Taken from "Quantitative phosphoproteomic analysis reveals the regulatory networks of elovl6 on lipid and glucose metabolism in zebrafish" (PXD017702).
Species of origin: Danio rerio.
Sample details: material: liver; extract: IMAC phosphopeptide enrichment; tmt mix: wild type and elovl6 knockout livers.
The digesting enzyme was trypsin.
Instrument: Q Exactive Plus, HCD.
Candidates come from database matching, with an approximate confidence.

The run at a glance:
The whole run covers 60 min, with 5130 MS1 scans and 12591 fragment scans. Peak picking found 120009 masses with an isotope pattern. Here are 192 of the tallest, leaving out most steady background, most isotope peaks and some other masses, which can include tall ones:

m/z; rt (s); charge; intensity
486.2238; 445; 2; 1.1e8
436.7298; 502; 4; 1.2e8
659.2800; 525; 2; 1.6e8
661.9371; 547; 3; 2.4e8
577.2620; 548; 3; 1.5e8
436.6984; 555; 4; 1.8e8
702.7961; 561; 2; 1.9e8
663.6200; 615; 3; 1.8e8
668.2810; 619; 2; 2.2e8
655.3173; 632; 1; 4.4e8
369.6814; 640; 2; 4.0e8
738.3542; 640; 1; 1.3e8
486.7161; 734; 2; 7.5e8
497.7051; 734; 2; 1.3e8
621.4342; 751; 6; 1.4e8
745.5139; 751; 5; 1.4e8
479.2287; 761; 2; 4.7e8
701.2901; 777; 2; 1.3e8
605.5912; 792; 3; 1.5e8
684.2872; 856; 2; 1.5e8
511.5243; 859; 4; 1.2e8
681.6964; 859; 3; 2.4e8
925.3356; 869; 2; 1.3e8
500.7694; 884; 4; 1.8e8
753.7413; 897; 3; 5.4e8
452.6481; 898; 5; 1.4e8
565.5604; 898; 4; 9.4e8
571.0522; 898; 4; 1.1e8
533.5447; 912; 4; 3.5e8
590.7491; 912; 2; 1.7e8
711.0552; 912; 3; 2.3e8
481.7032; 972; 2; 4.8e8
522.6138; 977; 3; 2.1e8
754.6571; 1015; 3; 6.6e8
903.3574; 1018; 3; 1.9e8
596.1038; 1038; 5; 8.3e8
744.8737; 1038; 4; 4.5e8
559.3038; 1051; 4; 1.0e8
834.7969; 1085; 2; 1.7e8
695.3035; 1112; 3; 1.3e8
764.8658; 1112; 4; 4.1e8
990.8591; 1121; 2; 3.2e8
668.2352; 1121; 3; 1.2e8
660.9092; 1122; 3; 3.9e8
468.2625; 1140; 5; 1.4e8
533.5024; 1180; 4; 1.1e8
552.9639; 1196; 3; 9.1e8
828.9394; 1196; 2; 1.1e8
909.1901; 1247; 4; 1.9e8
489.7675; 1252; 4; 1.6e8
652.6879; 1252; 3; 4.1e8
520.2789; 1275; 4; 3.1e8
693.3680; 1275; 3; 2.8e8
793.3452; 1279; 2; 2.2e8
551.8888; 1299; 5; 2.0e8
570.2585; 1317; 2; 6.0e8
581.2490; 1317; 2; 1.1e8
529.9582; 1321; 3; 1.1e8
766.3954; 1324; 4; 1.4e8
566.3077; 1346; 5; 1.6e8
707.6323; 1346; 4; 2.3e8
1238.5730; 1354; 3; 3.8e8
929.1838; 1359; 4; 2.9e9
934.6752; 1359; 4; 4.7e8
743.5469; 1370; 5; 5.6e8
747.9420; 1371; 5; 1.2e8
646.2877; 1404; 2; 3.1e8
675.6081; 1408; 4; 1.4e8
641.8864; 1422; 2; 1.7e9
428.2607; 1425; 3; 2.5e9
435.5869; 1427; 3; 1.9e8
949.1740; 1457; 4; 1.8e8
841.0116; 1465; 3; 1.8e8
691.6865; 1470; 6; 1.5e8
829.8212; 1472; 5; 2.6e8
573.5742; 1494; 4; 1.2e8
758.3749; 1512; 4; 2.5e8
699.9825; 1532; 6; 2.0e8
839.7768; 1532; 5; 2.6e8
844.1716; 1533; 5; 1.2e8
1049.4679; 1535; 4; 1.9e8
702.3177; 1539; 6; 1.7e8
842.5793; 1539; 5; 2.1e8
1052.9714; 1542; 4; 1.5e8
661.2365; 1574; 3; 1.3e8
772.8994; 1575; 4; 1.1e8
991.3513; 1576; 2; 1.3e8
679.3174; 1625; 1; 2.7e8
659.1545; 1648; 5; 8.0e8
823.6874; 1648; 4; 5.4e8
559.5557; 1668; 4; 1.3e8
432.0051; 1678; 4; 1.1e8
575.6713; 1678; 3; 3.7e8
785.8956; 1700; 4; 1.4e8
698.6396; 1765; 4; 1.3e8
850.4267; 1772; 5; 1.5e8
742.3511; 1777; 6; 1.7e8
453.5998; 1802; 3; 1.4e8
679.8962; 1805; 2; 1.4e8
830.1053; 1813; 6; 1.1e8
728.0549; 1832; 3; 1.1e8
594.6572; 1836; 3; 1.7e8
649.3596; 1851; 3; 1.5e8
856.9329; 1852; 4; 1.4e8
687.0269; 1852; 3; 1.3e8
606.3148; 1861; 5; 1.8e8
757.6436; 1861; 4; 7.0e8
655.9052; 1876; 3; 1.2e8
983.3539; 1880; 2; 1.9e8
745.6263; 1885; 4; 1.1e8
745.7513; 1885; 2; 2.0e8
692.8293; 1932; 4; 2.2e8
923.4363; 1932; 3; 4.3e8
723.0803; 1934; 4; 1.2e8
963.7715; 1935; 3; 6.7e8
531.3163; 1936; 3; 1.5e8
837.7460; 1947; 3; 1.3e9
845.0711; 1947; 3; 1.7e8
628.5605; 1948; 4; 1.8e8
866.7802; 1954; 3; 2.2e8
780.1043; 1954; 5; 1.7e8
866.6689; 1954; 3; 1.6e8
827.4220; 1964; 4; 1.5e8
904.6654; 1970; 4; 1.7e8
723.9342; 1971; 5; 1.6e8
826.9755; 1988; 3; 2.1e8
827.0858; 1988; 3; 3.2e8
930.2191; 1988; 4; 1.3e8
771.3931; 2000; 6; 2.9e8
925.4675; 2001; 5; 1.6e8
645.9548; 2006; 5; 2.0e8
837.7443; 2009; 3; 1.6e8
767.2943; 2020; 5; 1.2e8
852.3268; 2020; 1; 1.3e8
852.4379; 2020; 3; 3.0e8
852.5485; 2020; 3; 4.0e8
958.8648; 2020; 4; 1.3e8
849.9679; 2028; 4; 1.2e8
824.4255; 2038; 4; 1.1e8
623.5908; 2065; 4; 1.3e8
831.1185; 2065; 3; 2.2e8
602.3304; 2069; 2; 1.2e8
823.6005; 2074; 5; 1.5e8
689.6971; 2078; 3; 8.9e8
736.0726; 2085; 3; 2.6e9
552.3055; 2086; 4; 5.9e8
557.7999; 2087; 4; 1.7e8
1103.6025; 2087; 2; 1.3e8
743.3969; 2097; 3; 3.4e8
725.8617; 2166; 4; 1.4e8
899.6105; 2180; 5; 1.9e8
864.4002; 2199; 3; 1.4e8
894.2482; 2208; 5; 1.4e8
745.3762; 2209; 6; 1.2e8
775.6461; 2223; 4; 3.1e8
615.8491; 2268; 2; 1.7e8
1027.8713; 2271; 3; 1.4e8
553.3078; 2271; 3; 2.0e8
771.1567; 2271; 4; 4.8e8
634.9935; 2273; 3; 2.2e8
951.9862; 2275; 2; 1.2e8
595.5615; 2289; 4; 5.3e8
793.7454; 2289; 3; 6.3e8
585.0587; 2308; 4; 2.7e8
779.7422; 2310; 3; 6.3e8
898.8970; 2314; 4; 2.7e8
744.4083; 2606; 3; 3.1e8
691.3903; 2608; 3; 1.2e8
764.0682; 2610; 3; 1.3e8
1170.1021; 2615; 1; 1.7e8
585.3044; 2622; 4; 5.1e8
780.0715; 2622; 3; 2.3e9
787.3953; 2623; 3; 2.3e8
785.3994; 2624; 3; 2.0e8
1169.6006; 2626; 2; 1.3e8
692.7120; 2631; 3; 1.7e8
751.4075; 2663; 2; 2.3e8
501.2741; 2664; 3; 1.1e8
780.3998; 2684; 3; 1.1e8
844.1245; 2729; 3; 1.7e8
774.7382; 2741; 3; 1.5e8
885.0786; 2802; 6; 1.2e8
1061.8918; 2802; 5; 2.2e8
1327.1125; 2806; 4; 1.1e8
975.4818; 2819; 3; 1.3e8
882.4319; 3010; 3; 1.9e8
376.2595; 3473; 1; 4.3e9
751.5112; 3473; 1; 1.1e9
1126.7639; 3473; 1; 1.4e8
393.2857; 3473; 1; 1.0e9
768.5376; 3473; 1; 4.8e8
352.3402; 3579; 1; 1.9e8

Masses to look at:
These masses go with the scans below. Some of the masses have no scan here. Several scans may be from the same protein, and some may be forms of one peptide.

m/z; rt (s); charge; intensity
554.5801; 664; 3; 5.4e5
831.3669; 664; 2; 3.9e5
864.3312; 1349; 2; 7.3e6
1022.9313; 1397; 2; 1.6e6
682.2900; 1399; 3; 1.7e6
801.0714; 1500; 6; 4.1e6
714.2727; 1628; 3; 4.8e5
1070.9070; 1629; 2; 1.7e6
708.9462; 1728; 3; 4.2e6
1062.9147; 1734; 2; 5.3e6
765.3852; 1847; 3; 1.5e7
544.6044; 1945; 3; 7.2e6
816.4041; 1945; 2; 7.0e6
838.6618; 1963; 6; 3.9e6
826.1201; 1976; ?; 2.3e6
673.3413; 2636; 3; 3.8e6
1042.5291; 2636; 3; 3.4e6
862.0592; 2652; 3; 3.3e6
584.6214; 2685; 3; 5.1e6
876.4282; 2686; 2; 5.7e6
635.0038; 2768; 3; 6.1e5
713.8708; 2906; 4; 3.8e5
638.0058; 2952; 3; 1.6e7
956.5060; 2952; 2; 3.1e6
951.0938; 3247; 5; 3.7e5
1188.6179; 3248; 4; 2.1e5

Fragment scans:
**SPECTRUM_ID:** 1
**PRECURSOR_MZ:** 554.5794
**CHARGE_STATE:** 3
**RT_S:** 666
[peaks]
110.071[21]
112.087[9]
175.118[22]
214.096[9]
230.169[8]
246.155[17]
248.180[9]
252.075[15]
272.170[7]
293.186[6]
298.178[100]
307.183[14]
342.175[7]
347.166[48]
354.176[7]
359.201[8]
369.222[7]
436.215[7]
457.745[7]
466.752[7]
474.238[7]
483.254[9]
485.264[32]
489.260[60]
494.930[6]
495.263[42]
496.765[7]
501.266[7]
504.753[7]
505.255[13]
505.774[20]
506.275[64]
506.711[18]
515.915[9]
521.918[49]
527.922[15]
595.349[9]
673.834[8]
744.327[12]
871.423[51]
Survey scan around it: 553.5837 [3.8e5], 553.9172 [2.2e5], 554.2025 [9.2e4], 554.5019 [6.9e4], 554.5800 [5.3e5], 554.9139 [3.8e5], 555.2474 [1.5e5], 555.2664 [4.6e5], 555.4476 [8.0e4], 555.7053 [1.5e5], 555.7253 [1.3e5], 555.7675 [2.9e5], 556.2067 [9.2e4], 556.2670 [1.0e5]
What each peak is:
y1 +R: 175.118
y3 +PS: 359.201
y8: 871.423
y8(2+): 436.215
y3-NH3: 342.175
b4-H3PO4(2+): 347.166
precursor-H3PO4(3+): 521.918
immonium R-NH3: 112.087
intact tag: 230.169
First choice: (tmt)-S(ph)RGT(ph)PGEQTPSR (confidence 0.90)
Source protein: Enhancer of mRNA-decapping protein 3 (edc3, Q502M5)

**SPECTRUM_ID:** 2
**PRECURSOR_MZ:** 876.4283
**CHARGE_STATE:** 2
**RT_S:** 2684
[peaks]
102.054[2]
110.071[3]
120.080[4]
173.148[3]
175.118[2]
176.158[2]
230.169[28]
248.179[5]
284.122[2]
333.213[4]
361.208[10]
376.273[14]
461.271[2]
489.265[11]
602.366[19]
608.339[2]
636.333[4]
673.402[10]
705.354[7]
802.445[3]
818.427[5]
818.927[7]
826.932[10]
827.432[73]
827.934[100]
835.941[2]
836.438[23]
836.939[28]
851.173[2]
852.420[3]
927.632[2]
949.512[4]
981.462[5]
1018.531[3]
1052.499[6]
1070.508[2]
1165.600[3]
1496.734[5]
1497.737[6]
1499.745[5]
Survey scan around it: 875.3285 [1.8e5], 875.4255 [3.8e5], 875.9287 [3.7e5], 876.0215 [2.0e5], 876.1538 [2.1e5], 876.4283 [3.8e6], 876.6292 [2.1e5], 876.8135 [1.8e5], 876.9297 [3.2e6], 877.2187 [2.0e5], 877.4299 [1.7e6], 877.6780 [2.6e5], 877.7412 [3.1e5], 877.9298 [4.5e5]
What each peak is:
y1 +K(tmt): 376.273
y3 +PE: 602.366
y4 +A: 673.402
y5 +E: 802.445
y6 +F: 949.512
b1 +(tmt)-M: 361.208
b2 +Q: 489.265
b3 +F: 636.333
y7-H3PO4: 1018.531
y8-H3PO4: 1165.600
b4-H3PO4: 705.354
b5-H3PO4: 852.420
b6-H3PO4: 981.462
b7-H3PO4: 1052.499
a1: 333.213
a2: 461.271
a3: 608.339
precursor-H3PO4(2+): 827.432
immonium E: 102.054
immonium F: 120.080
intact tag: 230.169
precursor-H3PO4(2+) 13C: 827.934
First choice: (tmt)-MQFS(ph)FEAPEK(tmt) (confidence 0.99)
Source protein: IQ motif and Sec7 domain ArfGEF 1a isoform X1 (iqsec1a, A0AC58IIK5)

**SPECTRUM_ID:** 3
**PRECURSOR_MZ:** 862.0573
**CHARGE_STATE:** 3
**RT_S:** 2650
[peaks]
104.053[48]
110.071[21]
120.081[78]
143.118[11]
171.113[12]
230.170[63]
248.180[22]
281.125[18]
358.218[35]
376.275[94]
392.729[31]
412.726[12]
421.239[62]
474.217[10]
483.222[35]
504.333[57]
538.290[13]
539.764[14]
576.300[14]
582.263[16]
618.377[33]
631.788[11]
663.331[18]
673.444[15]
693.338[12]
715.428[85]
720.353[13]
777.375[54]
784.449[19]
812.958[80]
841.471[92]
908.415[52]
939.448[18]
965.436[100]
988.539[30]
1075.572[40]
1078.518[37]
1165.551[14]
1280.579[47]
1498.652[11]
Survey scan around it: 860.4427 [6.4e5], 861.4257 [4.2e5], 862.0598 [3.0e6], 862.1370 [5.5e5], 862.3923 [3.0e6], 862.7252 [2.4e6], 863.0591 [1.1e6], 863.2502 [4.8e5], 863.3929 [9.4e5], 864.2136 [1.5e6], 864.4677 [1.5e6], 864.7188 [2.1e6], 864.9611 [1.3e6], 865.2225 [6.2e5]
What each peak is:
y1 +K(tmt): 376.275
y2 +Q: 504.333
y3 +N: 618.377
y4 +P: 715.428
y4(2+): 358.218
y6 +GS(ph): 939.448
b3 +(tmt)-MNT: 576.300
b4 +S: 663.331
b5 +G: 720.353
b6 +G: 777.375
b7 +M: 908.415
b8 +G: 965.436
b9 +L: 1078.518
b10 +S: 1165.551
b11 +D: 1280.579
b13 +MS: 1498.652
y5-H3PO4: 784.449
y5-H3PO4(2+): 392.729
y6-H3PO4: 841.471
y6-H3PO4(2+): 421.239
y7-H3PO4: 988.539
y8-H3PO4: 1075.572
y8-H3PO4(2+): 538.290
int GL-CO: 143.118
int GL: 171.113
immonium M: 104.053
immonium F: 120.081
intact tag: 230.170
First choice: (tmt)-MNTSGGMGLSDMSFGS(ph)PNQK(tmt) (confidence 0.99)
Source protein: Splicing factor, proline- and glutamine-rich (sfpq, A0A8M1PEX4)

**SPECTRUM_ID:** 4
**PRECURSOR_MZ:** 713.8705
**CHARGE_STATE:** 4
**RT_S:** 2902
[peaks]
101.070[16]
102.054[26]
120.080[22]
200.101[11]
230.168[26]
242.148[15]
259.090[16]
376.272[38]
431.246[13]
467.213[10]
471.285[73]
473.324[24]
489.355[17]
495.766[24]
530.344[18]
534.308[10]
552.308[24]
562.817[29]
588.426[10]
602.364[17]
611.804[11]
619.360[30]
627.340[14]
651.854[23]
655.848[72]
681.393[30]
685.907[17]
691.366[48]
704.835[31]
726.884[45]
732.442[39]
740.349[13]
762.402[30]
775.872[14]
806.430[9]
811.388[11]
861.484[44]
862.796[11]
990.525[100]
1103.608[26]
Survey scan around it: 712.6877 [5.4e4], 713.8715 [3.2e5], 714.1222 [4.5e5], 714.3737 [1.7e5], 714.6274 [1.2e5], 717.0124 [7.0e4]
What each peak is:
y1 +K(tmt): 376.272
y3 +PG: 530.344
y7(2+): 471.285
y10(2+) +GGS(ph): 611.804
y12(2+) +GE: 704.835
y13(2+) +A: 740.349
y14(2+) +A: 775.872
y15(2+) +A: 811.388
b3 +(tmt)-ELF: 619.360
b4 +I: 732.442
b5 +E: 861.484
b6 +E: 990.525
b7 +I: 1103.608
y9-H3PO4(2+): 534.308
y10-H3PO4(2+): 562.817
y11-H3PO4(2+): 627.340
y12-H3PO4(2+): 655.848
y13-H3PO4(2+): 691.366
y14-H3PO4(2+): 726.884
y15-H3PO4(2+): 762.402
int QA: 200.101
int IQ: 242.148
int EE: 259.090
immonium Q: 101.070
immonium E: 102.054
immonium F: 120.080
intact tag: 230.168
First choice: (tmt)-ELFIEEIQAAAGEGGS(ph)PSARPGK(tmt) (confidence 0.98)
Source protein: Homeobox protein cut-like (cux1a, E7F4J9)

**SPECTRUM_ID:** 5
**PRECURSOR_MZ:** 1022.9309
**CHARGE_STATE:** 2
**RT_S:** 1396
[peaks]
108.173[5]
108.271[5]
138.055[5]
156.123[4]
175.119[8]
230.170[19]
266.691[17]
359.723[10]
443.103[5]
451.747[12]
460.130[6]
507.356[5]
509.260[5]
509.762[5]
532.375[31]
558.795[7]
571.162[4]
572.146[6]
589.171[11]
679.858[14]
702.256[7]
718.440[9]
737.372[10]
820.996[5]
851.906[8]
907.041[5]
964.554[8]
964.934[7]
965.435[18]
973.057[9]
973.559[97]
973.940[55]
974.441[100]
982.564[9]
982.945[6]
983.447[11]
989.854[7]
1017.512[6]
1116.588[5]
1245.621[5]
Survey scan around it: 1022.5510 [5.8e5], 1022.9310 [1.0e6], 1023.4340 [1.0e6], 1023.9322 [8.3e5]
What each peak is:
y1 +R: 175.119
y2 +K(tmt): 532.375
y4 +AD: 718.440
b5: 589.171
b6 +I: 702.256
y7-H3PO4: 1017.512
y7-H3PO4(2+): 509.260
y8-H3PO4: 1116.588
y8-H3PO4(2+): 558.795
y9-H3PO4: 1245.621
y10-H3PO4(2+): 679.858
y11-H3PO4(2+): 737.372
y13-H3PO4(2+): 851.906
b5-H2O: 571.162
b5-NH3: 572.146
precursor-H3PO4(2+): 973.940
int DNDD: 460.130
intact tag: 230.170
y7-H3PO4(2+) 13C: 509.762
precursor-H3PO4(2+) 13C: 974.441
First choice: (ac)-SDNDDIEVDS(ph)DADK(tmt)R (confidence 0.99)
Source protein: Isoform Short of Protein max (max, P52161-2)

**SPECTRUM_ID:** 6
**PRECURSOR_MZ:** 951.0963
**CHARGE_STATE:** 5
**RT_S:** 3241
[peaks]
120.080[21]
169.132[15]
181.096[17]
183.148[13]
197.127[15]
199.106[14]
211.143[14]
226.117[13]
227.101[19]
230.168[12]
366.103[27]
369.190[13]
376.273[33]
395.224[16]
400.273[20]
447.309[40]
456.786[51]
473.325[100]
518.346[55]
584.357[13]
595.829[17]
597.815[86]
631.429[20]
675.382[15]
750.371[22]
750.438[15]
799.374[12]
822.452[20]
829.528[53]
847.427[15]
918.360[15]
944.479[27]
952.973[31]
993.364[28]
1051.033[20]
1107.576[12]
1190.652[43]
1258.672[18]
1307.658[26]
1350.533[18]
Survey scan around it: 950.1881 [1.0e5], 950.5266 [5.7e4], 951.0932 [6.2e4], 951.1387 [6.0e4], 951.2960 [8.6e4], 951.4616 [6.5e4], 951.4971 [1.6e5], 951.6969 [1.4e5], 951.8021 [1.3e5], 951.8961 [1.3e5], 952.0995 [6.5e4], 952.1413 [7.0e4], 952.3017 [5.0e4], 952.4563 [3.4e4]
What each peak is:
y1 +K(tmt): 376.273
y2 +A: 447.309
y3 +A: 518.346
y4 +L: 631.429
y6 +PT: 829.528
y9(2+) +PST(ph): 597.815
b2 +(tmt)-VA: 400.273
b4 +PS: 584.357
b12(2+): 799.374
b15(2+) +PPL: 952.973
b17(2+) +PV: 1051.033
b18(2+) +I: 1107.576
b22(2+): 1307.658
y7-H3PO4(2+): 456.786
b22-H3PO4(2+): 1258.672
int PV-CO: 169.132
int PT-H2O: 181.096
int PL-CO: 183.148
int PV: 197.127
int PT: 199.106
int PL: 211.143
int PST(ph): 366.103
immonium F: 120.080
intact tag: 230.168
First choice: (tmt)-VAPSPS(ph)PLLEHC(cam)PPLPVISQANPPPPPPDFVPST(ph)PTLAAK(tmt) (confidence 0.75); or (tmt)-VAPSPS(ph)PLLEHC(cam)PPLPVISQANPPPPPPDFVPS(ph)TPTLAAK(tmt) (confidence 0.15)
Localization is not certain.
Source protein: Uncharacterized protein si:dkey-157l19.2 (si:dkey-157l19.2, A0A8N7T7K5)

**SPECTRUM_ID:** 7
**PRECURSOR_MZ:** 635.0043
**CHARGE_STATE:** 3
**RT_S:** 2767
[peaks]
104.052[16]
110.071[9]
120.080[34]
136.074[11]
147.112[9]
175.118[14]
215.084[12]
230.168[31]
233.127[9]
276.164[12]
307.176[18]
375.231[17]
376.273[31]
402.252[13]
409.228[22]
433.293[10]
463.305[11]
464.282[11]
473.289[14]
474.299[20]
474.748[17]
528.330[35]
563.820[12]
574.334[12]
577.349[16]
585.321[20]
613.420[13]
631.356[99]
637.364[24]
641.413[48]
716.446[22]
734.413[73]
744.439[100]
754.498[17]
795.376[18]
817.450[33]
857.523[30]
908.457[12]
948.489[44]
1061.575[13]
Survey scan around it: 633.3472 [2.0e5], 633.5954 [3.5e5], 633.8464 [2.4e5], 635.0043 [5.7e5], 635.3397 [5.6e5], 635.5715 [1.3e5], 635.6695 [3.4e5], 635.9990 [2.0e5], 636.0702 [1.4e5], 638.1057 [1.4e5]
What each peak is:
y1 +R: 175.118
y2 +T: 276.164
y3 +V: 375.231
y4 +V: 474.299
y5 +Y: 637.364
y6 +P: 734.413
b2 +(tmt)-TA: 402.252
b3 +A: 473.289
b4 +T: 574.334
b5 +G: 631.356
b6 +L: 744.439
b7 +L: 857.523
y7-H3PO4: 817.450
y7-H3PO4(2+): 409.228
y8-H3PO4: 948.489
y8-H3PO4(2+): 474.748
y9-H3PO4: 1061.575
a6: 716.446
immonium M: 104.052
immonium Y: 136.074
intact tag: 230.168
First choice: (tmt)-TAATGLLMT(ph)PYVVTR (confidence 0.99)
Source protein: Mitogen-activated protein kinase 8 (mapk8, Q9DGD9)

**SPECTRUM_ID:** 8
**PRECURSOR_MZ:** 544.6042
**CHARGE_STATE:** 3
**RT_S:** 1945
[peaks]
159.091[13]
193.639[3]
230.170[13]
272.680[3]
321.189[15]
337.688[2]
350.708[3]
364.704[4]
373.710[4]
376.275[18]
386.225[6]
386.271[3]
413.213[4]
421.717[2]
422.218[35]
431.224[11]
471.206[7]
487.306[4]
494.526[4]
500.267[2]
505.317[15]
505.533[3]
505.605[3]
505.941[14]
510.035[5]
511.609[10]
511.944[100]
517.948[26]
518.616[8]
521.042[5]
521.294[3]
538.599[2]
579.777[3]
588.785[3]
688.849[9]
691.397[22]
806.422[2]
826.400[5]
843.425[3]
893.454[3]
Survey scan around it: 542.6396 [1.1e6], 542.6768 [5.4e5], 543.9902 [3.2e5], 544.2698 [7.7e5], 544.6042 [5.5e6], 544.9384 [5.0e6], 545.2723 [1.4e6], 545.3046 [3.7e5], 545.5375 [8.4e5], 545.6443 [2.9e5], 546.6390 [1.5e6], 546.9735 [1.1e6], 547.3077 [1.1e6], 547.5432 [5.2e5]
What each peak is:
y1 +K(tmt): 376.275
y2 +E: 505.317
y3 +W: 691.397
y4 +D: 806.422
y5 +S: 893.454
b1 +(tmt)-R: 386.271
b1(2+): 193.639
b5(2+): 471.206
y2-H2O: 487.306
y3-NH3(2+): 337.688
b3-H3PO4(2+): 321.189
b4-H3PO4(2+): 364.704
b5-H3PO4: 843.425
b5-H3PO4(2+): 422.218
b7-H3PO4(2+): 579.777
precursor-H3PO4(3+): 511.944
precursor-H2O(3+): 538.599
immonium W: 159.091
intact tag: 230.170
First choice: (tmt)-RWS(ph)SDWEK(tmt) (confidence 0.98)
Source protein: Rho GTPase-activating protein 27 isoform X1 (arhgap27, A0AC58GWS4)

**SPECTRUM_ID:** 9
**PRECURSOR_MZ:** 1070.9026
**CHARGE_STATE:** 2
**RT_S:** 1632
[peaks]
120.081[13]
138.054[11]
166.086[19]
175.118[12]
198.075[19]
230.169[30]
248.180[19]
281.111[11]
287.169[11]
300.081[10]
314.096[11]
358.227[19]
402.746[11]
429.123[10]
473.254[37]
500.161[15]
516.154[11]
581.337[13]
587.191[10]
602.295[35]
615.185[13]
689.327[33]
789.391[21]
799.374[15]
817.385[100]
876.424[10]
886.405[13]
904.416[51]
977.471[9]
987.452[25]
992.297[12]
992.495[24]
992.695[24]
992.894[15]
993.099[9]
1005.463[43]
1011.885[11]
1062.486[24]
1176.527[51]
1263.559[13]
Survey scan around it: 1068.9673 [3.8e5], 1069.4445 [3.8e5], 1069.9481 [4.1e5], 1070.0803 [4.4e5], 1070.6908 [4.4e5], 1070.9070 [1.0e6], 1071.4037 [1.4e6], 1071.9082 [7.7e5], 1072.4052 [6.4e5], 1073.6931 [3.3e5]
What each peak is:
y1 +F: 166.086
y2 +D: 281.111
b1 +(tmt)-Q: 358.227
b2 +D: 473.254
b3 +E: 602.295
b4 +S: 689.327
b5 +Q: 817.385
b6 +S: 904.416
b7 +T: 1005.463
b8 +G: 1062.486
b9 +N: 1176.527
b10 +S: 1263.559
b5-H2O: 799.374
b6-H2O: 886.405
b7-H2O: 987.452
a5: 789.391
a6: 876.424
a7: 977.471
immonium F: 120.081
intact tag: 230.169
First choice: (tmt)-QDESQSTGNSDS(ph)DEADF (confidence 0.95)
Source protein: Endoplasmic reticulum lectin (os9, Q08C06)

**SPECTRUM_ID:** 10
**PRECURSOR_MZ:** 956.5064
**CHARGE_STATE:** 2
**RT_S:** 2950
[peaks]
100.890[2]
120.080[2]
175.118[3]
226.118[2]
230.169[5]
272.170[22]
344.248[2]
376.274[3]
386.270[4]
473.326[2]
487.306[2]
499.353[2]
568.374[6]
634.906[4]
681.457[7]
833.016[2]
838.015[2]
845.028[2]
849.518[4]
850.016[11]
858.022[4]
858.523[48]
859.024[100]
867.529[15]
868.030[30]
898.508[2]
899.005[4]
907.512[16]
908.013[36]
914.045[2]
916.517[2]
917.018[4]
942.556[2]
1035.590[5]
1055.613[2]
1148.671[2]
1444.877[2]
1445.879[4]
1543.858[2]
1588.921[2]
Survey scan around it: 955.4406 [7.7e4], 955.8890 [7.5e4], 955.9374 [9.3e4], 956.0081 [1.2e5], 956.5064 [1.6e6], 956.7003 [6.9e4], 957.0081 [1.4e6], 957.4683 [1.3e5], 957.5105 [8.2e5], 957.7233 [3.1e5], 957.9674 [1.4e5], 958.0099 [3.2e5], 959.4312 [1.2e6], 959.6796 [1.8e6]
What each peak is:
y1 +R: 175.118
y2 +P: 272.170
b1 +(tmt)-R: 386.270
b2 +L: 499.353
y10-H3PO4: 1035.590
y11-H3PO4: 1148.671
b3-H3PO4: 568.374
b4-H3PO4: 681.457
precursor-H3PO4(2+): 907.512
intact tag: 230.169
First choice: (tmt)-RLS(ph)LPGLLSQVS(ph)PR (confidence 0.85); or (tmt)-RLS(ph)LPGLLS(ph)QVSPR (confidence 0.05)
Localization is not certain.
Source protein: Alsin isoform X5 (als2b, A0A8M3AT50)

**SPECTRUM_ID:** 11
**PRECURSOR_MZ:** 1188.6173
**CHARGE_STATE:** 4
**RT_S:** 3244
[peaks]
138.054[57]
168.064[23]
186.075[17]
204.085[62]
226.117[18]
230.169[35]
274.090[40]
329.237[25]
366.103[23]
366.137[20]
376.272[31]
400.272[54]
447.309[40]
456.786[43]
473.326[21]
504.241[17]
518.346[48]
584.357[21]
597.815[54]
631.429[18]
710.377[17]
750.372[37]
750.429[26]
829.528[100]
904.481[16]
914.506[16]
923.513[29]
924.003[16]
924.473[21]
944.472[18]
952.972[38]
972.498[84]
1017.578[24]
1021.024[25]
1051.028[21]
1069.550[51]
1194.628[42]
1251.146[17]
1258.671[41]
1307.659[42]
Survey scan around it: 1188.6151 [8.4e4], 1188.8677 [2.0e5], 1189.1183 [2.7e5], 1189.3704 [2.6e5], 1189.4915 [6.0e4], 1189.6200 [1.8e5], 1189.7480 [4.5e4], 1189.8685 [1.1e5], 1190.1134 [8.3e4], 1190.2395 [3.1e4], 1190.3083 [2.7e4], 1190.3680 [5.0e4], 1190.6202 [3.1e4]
What each peak is:
y1 +K(tmt): 376.272
y2 +A: 447.309
y3 +A: 518.346
y4 +L: 631.429
y6 +PT: 829.528
y9 +PST(ph): 1194.628
y9(2+): 597.815
y16(2+): 972.498
y17(2+) +P: 1021.024
y18(2+) +P: 1069.550
b1 +(tmt)-V: 329.237
b2 +A: 400.272
b4 +PS: 584.357
b15(2+): 952.972
b17(2+) +PV: 1051.028
b22(2+): 1307.659
y7-H3PO4(2+): 456.786
y16-H3PO4(2+): 923.513
b6-H3PO4: 750.429
b22-H3PO4(2+): 1258.671
int PST(ph): 366.103
int PPPPD: 504.241
intact tag: 230.169
First choice: (tmt)-VAPSPS(ph)PLLEHC(cam)PPLPVISQANPPPPPPDFVPST(ph)PTLAAK(tmt) (confidence 0.85)
Source protein: Uncharacterized protein si:dkey-157l19.2 (si:dkey-157l19.2, A0A8N7T7K5)

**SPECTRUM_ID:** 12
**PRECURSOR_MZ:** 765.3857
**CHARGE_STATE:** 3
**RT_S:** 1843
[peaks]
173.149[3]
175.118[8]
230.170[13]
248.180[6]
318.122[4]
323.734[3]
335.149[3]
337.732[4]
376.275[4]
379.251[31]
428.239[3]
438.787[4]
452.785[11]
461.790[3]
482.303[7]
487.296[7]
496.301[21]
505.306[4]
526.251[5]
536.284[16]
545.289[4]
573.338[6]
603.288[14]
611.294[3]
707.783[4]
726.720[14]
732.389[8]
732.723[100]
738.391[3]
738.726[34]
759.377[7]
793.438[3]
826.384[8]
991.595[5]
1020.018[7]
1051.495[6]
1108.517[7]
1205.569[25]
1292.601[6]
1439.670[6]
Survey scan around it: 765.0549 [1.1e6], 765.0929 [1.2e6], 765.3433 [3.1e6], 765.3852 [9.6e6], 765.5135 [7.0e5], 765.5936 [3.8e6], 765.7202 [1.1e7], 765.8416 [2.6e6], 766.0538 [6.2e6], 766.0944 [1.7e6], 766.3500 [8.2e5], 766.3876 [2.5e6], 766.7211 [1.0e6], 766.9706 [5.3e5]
What each peak is:
y1 +R: 175.118
y2 +C(cam): 335.149
y4 +YI: 611.294
y6 +SQ: 826.384
y8 +PQ: 1051.495
y8(2+): 526.251
y9 +G: 1108.517
y10 +P: 1205.569
y10(2+): 603.288
y11 +S: 1292.601
y12 +F: 1439.670
b2(2+) +(tmt)-SK(tmt): 337.732
b3(2+) +T(ph): 428.239
b5(2+) +FS: 545.289
y2-NH3: 318.122
b3-H3PO4(2+): 379.251
b4-H3PO4(2+): 452.785
b5-H3PO4: 991.595
b5-H3PO4(2+): 496.301
b5-H2O(2+): 536.284
b7-H3PO4(2+): 573.338
b11-H3PO4(2+): 793.438
precursor-H3PO4(3+): 732.723
precursor-H2O(3+): 759.377
intact tag: 230.170
First choice: (tmt)-SK(tmt)T(ph)FSPGPQSQYIC(cam)R (confidence 0.60); or (tmt)-S(ph)K(tmt)TFSPGPQSQYIC(cam)R (confidence 0.40)
Localization is not certain.
Source protein: Protein KIBRA (wwc1, A0ACD6B5Z6)

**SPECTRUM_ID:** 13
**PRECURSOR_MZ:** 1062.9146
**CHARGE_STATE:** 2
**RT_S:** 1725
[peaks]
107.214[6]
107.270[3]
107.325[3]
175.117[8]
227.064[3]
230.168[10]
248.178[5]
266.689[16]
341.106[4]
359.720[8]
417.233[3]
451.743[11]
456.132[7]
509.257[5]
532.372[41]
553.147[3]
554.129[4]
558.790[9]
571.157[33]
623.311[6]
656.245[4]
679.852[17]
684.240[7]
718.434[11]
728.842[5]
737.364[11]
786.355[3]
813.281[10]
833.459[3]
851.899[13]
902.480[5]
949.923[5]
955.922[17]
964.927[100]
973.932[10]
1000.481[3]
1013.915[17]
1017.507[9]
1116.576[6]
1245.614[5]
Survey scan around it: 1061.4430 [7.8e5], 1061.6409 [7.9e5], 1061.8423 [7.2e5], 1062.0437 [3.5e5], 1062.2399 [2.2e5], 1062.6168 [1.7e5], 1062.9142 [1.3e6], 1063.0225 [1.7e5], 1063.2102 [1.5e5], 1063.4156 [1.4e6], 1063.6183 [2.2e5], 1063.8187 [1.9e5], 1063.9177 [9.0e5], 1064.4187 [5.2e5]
Compared with scan 5, this peptide measures about 79.97 Da heavier. Shared peaks include scan 5's y1, y2 and y4.
What each peak is:
y1 +R: 175.117
y2 +K(tmt): 532.372
y4 +AD: 718.434
y5 +D: 833.459
y10(2+): 728.842
y11(2+) +D: 786.355
y6-H3PO4: 902.480
y7-H3PO4: 1017.507
y7-H3PO4(2+): 509.257
y8-H3PO4: 1116.576
y8-H3PO4(2+): 558.790
y9-H3PO4: 1245.614
y9-H3PO4(2+): 623.311
y10-H3PO4(2+): 679.852
y11-H3PO4(2+): 737.364
y13-H3PO4(2+): 851.899
b2-H3PO4: 227.064
b3-H3PO4: 341.106
b4-H3PO4: 456.132
b5-H3PO4: 571.157
b6-H3PO4: 684.240
b7-H3PO4: 813.281
precursor-H3PO4(2+): 1013.915
intact tag: 230.168
First choice: (ac)-S(ph)DNDDIEVDS(ph)DADK(tmt)R (confidence 0.99)
Source protein: Isoform Short of Protein max (max, P52161-2)

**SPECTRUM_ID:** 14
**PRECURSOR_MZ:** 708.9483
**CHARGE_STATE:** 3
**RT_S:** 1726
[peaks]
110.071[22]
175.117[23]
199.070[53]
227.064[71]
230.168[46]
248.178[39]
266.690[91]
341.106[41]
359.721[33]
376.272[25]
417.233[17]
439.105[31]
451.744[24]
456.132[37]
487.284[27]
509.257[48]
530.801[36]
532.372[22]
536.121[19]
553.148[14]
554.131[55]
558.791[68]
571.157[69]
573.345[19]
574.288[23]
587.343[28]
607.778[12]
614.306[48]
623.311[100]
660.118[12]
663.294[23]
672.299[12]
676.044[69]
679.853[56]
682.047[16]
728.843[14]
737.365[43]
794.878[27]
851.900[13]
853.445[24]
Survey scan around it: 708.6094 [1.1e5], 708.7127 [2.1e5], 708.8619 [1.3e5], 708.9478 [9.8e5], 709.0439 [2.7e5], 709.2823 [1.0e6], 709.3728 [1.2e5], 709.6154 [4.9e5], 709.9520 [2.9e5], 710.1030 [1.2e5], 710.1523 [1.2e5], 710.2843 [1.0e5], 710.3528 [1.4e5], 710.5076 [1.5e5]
The same neutral mass as scan 13, at another charge and at about the same time. Recurring here: scan 13's y1, y2 and y10(2+).
What each peak is:
y1 +R: 175.117
y2 +K(tmt): 532.372
y2(2+): 266.690
y4(2+) +AD: 359.721
y5(2+) +D: 417.233
y8(2+) +VDS(ph): 607.778
y9(2+) +E: 672.299
y10(2+) +I: 728.843
y6-H3PO4(2+): 451.744
y7-H3PO4(2+): 509.257
y8-H3PO4(2+): 558.791
y9-H3PO4(2+): 623.311
y9-H2O(2+): 663.294
y10-H3PO4(2+): 679.853
y11-H3PO4(2+): 737.365
y12-H3PO4(2+): 794.878
y13-H3PO4(2+): 851.900
b2-H3PO4: 227.064
b3-H3PO4: 341.106
b4-H3PO4: 456.132
b5-H3PO4: 571.157
intact tag: 230.168
First choice: (ac)-S(ph)DNDDIEVDS(ph)DADK(tmt)R (confidence 0.99)
Source protein: Isoform Short of Protein max (max, P52161-2)

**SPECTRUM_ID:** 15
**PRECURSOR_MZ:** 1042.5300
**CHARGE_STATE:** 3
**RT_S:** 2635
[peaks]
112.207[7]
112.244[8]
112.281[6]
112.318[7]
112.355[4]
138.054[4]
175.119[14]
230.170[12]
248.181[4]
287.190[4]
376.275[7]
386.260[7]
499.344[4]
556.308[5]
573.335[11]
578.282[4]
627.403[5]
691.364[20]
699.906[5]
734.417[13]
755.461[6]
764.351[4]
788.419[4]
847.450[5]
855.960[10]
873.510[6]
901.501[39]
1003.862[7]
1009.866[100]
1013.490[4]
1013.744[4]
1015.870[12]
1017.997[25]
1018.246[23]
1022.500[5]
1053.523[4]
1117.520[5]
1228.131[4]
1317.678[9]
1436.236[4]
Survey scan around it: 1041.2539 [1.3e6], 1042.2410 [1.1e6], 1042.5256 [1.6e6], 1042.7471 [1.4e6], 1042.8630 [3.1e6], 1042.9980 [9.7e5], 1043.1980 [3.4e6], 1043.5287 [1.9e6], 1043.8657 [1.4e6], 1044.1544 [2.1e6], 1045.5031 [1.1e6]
What each peak is:
y1 +R: 175.119
y5: 573.335
y12(2+): 699.906
y18(2+): 1117.520
b1 +(tmt)-G: 287.190
b2 +V: 386.260
b3 +L: 499.344
b4 +Q: 627.403
b5 +Q: 755.461
b9: 1317.678
y5-NH3: 556.308
y13-H3PO4(2+): 734.417
y15-H3PO4(2+): 855.960
b19-H3PO4(2+): 1228.131
precursor-H3PO4(3+): 1009.866
intact tag: 230.170
First choice: (tmt)-GVLQQHFYDQDS(ph)REQLSVIPTSLR (confidence 0.70); or (tmt)-GVLQQHFYDQDSREQLS(ph)VIPTSLR (confidence 0.20)
Localization is not certain.
Source protein: TPA-induced transmembrane protein (c15h3orf52, A0AC58HEJ8)

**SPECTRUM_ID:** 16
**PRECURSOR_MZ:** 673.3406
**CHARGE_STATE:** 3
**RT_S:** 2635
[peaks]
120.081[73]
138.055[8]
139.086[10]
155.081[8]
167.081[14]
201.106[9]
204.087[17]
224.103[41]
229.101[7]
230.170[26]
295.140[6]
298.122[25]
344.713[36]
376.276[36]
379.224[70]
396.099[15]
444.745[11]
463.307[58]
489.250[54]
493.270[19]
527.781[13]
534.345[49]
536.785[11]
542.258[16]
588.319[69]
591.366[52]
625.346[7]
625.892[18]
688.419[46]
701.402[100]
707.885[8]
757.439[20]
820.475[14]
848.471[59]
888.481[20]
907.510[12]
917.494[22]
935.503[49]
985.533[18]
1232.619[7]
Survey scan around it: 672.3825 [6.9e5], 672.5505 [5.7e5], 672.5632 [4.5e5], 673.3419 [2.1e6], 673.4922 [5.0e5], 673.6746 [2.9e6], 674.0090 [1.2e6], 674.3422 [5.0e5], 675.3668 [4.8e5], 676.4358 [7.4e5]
What each peak is:
y1 +K(tmt): 376.276
y2 +S: 463.307
y3 +A: 534.345
y4 +G: 591.366
y5 +P: 688.419
y5(2+): 344.713
y8(2+) +PMS(ph): 542.258
b3 +(tmt)-GSD: 489.250
b4 +V: 588.319
b5 +L: 701.402
b6 +F: 848.471
b7 +S: 935.503
y6-H3PO4: 757.439
y6-H3PO4(2+): 379.224
y7-H3PO4: 888.481
y7-H3PO4(2+): 444.745
y8-H3PO4: 985.533
y8-H3PO4(2+): 493.270
y9-H3PO4(2+): 536.785
b7-H2O: 917.494
b10-H3PO4: 1232.619
a6: 820.475
a7: 907.510
int PG: 155.081
int PM-CO: 201.106
int PM: 229.101
int PMS(ph): 396.099
immonium F: 120.081
intact tag: 230.170
First choice: (tmt)-GSDVLFSPMS(ph)PGASK(tmt) (confidence 0.99)
Source protein: Transcription factor E3b isoform X1 (tfe3b, A0AC58GQZ5)

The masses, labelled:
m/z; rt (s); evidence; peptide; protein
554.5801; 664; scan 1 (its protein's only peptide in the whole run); (tmt)-S(ph)RGT(ph)PGEQTPSR; edc3 (rests on one peptide)
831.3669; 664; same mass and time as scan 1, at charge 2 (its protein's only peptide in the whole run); (tmt)-S(ph)RGT(ph)PGEQTPSR; edc3 (rests on one peptide)
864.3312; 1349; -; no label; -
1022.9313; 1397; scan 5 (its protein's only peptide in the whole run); (ac)-SDNDDIEVDS(ph)DADK(tmt)R; max (rests on one peptide)
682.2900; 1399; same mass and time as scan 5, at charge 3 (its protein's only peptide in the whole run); (ac)-SDNDDIEVDS(ph)DADK(tmt)R; max (rests on one peptide)
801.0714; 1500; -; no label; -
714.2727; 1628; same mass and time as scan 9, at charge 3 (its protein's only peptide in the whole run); (tmt)-QDESQSTGNSDS(ph)DEADF; os9 (rests on one peptide)
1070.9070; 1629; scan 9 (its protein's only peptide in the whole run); (tmt)-QDESQSTGNSDS(ph)DEADF; os9 (rests on one peptide)
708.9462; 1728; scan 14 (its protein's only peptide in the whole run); (ac)-S(ph)DNDDIEVDS(ph)DADK(tmt)R; max (rests on one peptide)
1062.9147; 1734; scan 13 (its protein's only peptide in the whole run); (ac)-S(ph)DNDDIEVDS(ph)DADK(tmt)R; max (rests on one peptide)
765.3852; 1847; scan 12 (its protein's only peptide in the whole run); (tmt)-SK(tmt)T(ph)FSPGPQSQYIC(cam)R (site uncertain); wwc1 (rests on one peptide)
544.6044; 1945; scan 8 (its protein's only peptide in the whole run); (tmt)-RWS(ph)SDWEK(tmt); arhgap27 (rests on one peptide)
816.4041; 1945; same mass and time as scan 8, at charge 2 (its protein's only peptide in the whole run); (tmt)-RWS(ph)SDWEK(tmt); arhgap27 (rests on one peptide)
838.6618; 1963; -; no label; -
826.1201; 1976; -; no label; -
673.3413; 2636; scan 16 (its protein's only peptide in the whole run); (tmt)-GSDVLFSPMS(ph)PGASK(tmt); tfe3b (rests on one peptide)
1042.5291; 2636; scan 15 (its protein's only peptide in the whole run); (tmt)-GVLQQHFYDQDS(ph)REQLSVIPTSLR (site uncertain); c15h3orf52 (rests on one peptide)
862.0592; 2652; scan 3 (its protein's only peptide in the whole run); (tmt)-MNTSGGMGLSDMSFGS(ph)PNQK(tmt); sfpq (rests on one peptide)
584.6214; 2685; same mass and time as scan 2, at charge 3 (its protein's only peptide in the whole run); (tmt)-MQFS(ph)FEAPEK(tmt); iqsec1a (rests on one peptide)
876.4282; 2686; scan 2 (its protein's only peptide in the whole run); (tmt)-MQFS(ph)FEAPEK(tmt); iqsec1a (rests on one peptide)
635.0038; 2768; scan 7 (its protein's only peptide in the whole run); (tmt)-TAATGLLMT(ph)PYVVTR; mapk8 (rests on one peptide)
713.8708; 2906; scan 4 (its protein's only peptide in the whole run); (tmt)-ELFIEEIQAAAGEGGS(ph)PSARPGK(tmt); cux1a (rests on one peptide)
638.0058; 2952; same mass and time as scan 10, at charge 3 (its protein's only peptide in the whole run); (tmt)-RLS(ph)LPGLLSQVS(ph)PR (site uncertain); als2b (rests on one peptide)
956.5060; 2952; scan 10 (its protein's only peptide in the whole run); (tmt)-RLS(ph)LPGLLSQVS(ph)PR (site uncertain); als2b (rests on one peptide)
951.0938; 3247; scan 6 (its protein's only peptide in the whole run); (tmt)-VAPSPS(ph)PLLEHC(cam)PPLPVISQANPPPPPPDFVPST(ph)PTLAAK(tmt) (site uncertain); si:dkey-157l19.2 (rests on one peptide)
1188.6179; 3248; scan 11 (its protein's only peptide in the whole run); (tmt)-VAPSPS(ph)PLLEHC(cam)PPLPVISQANPPPPPPDFVPST(ph)PTLAAK(tmt); si:dkey-157l19.2 (rests on one peptide)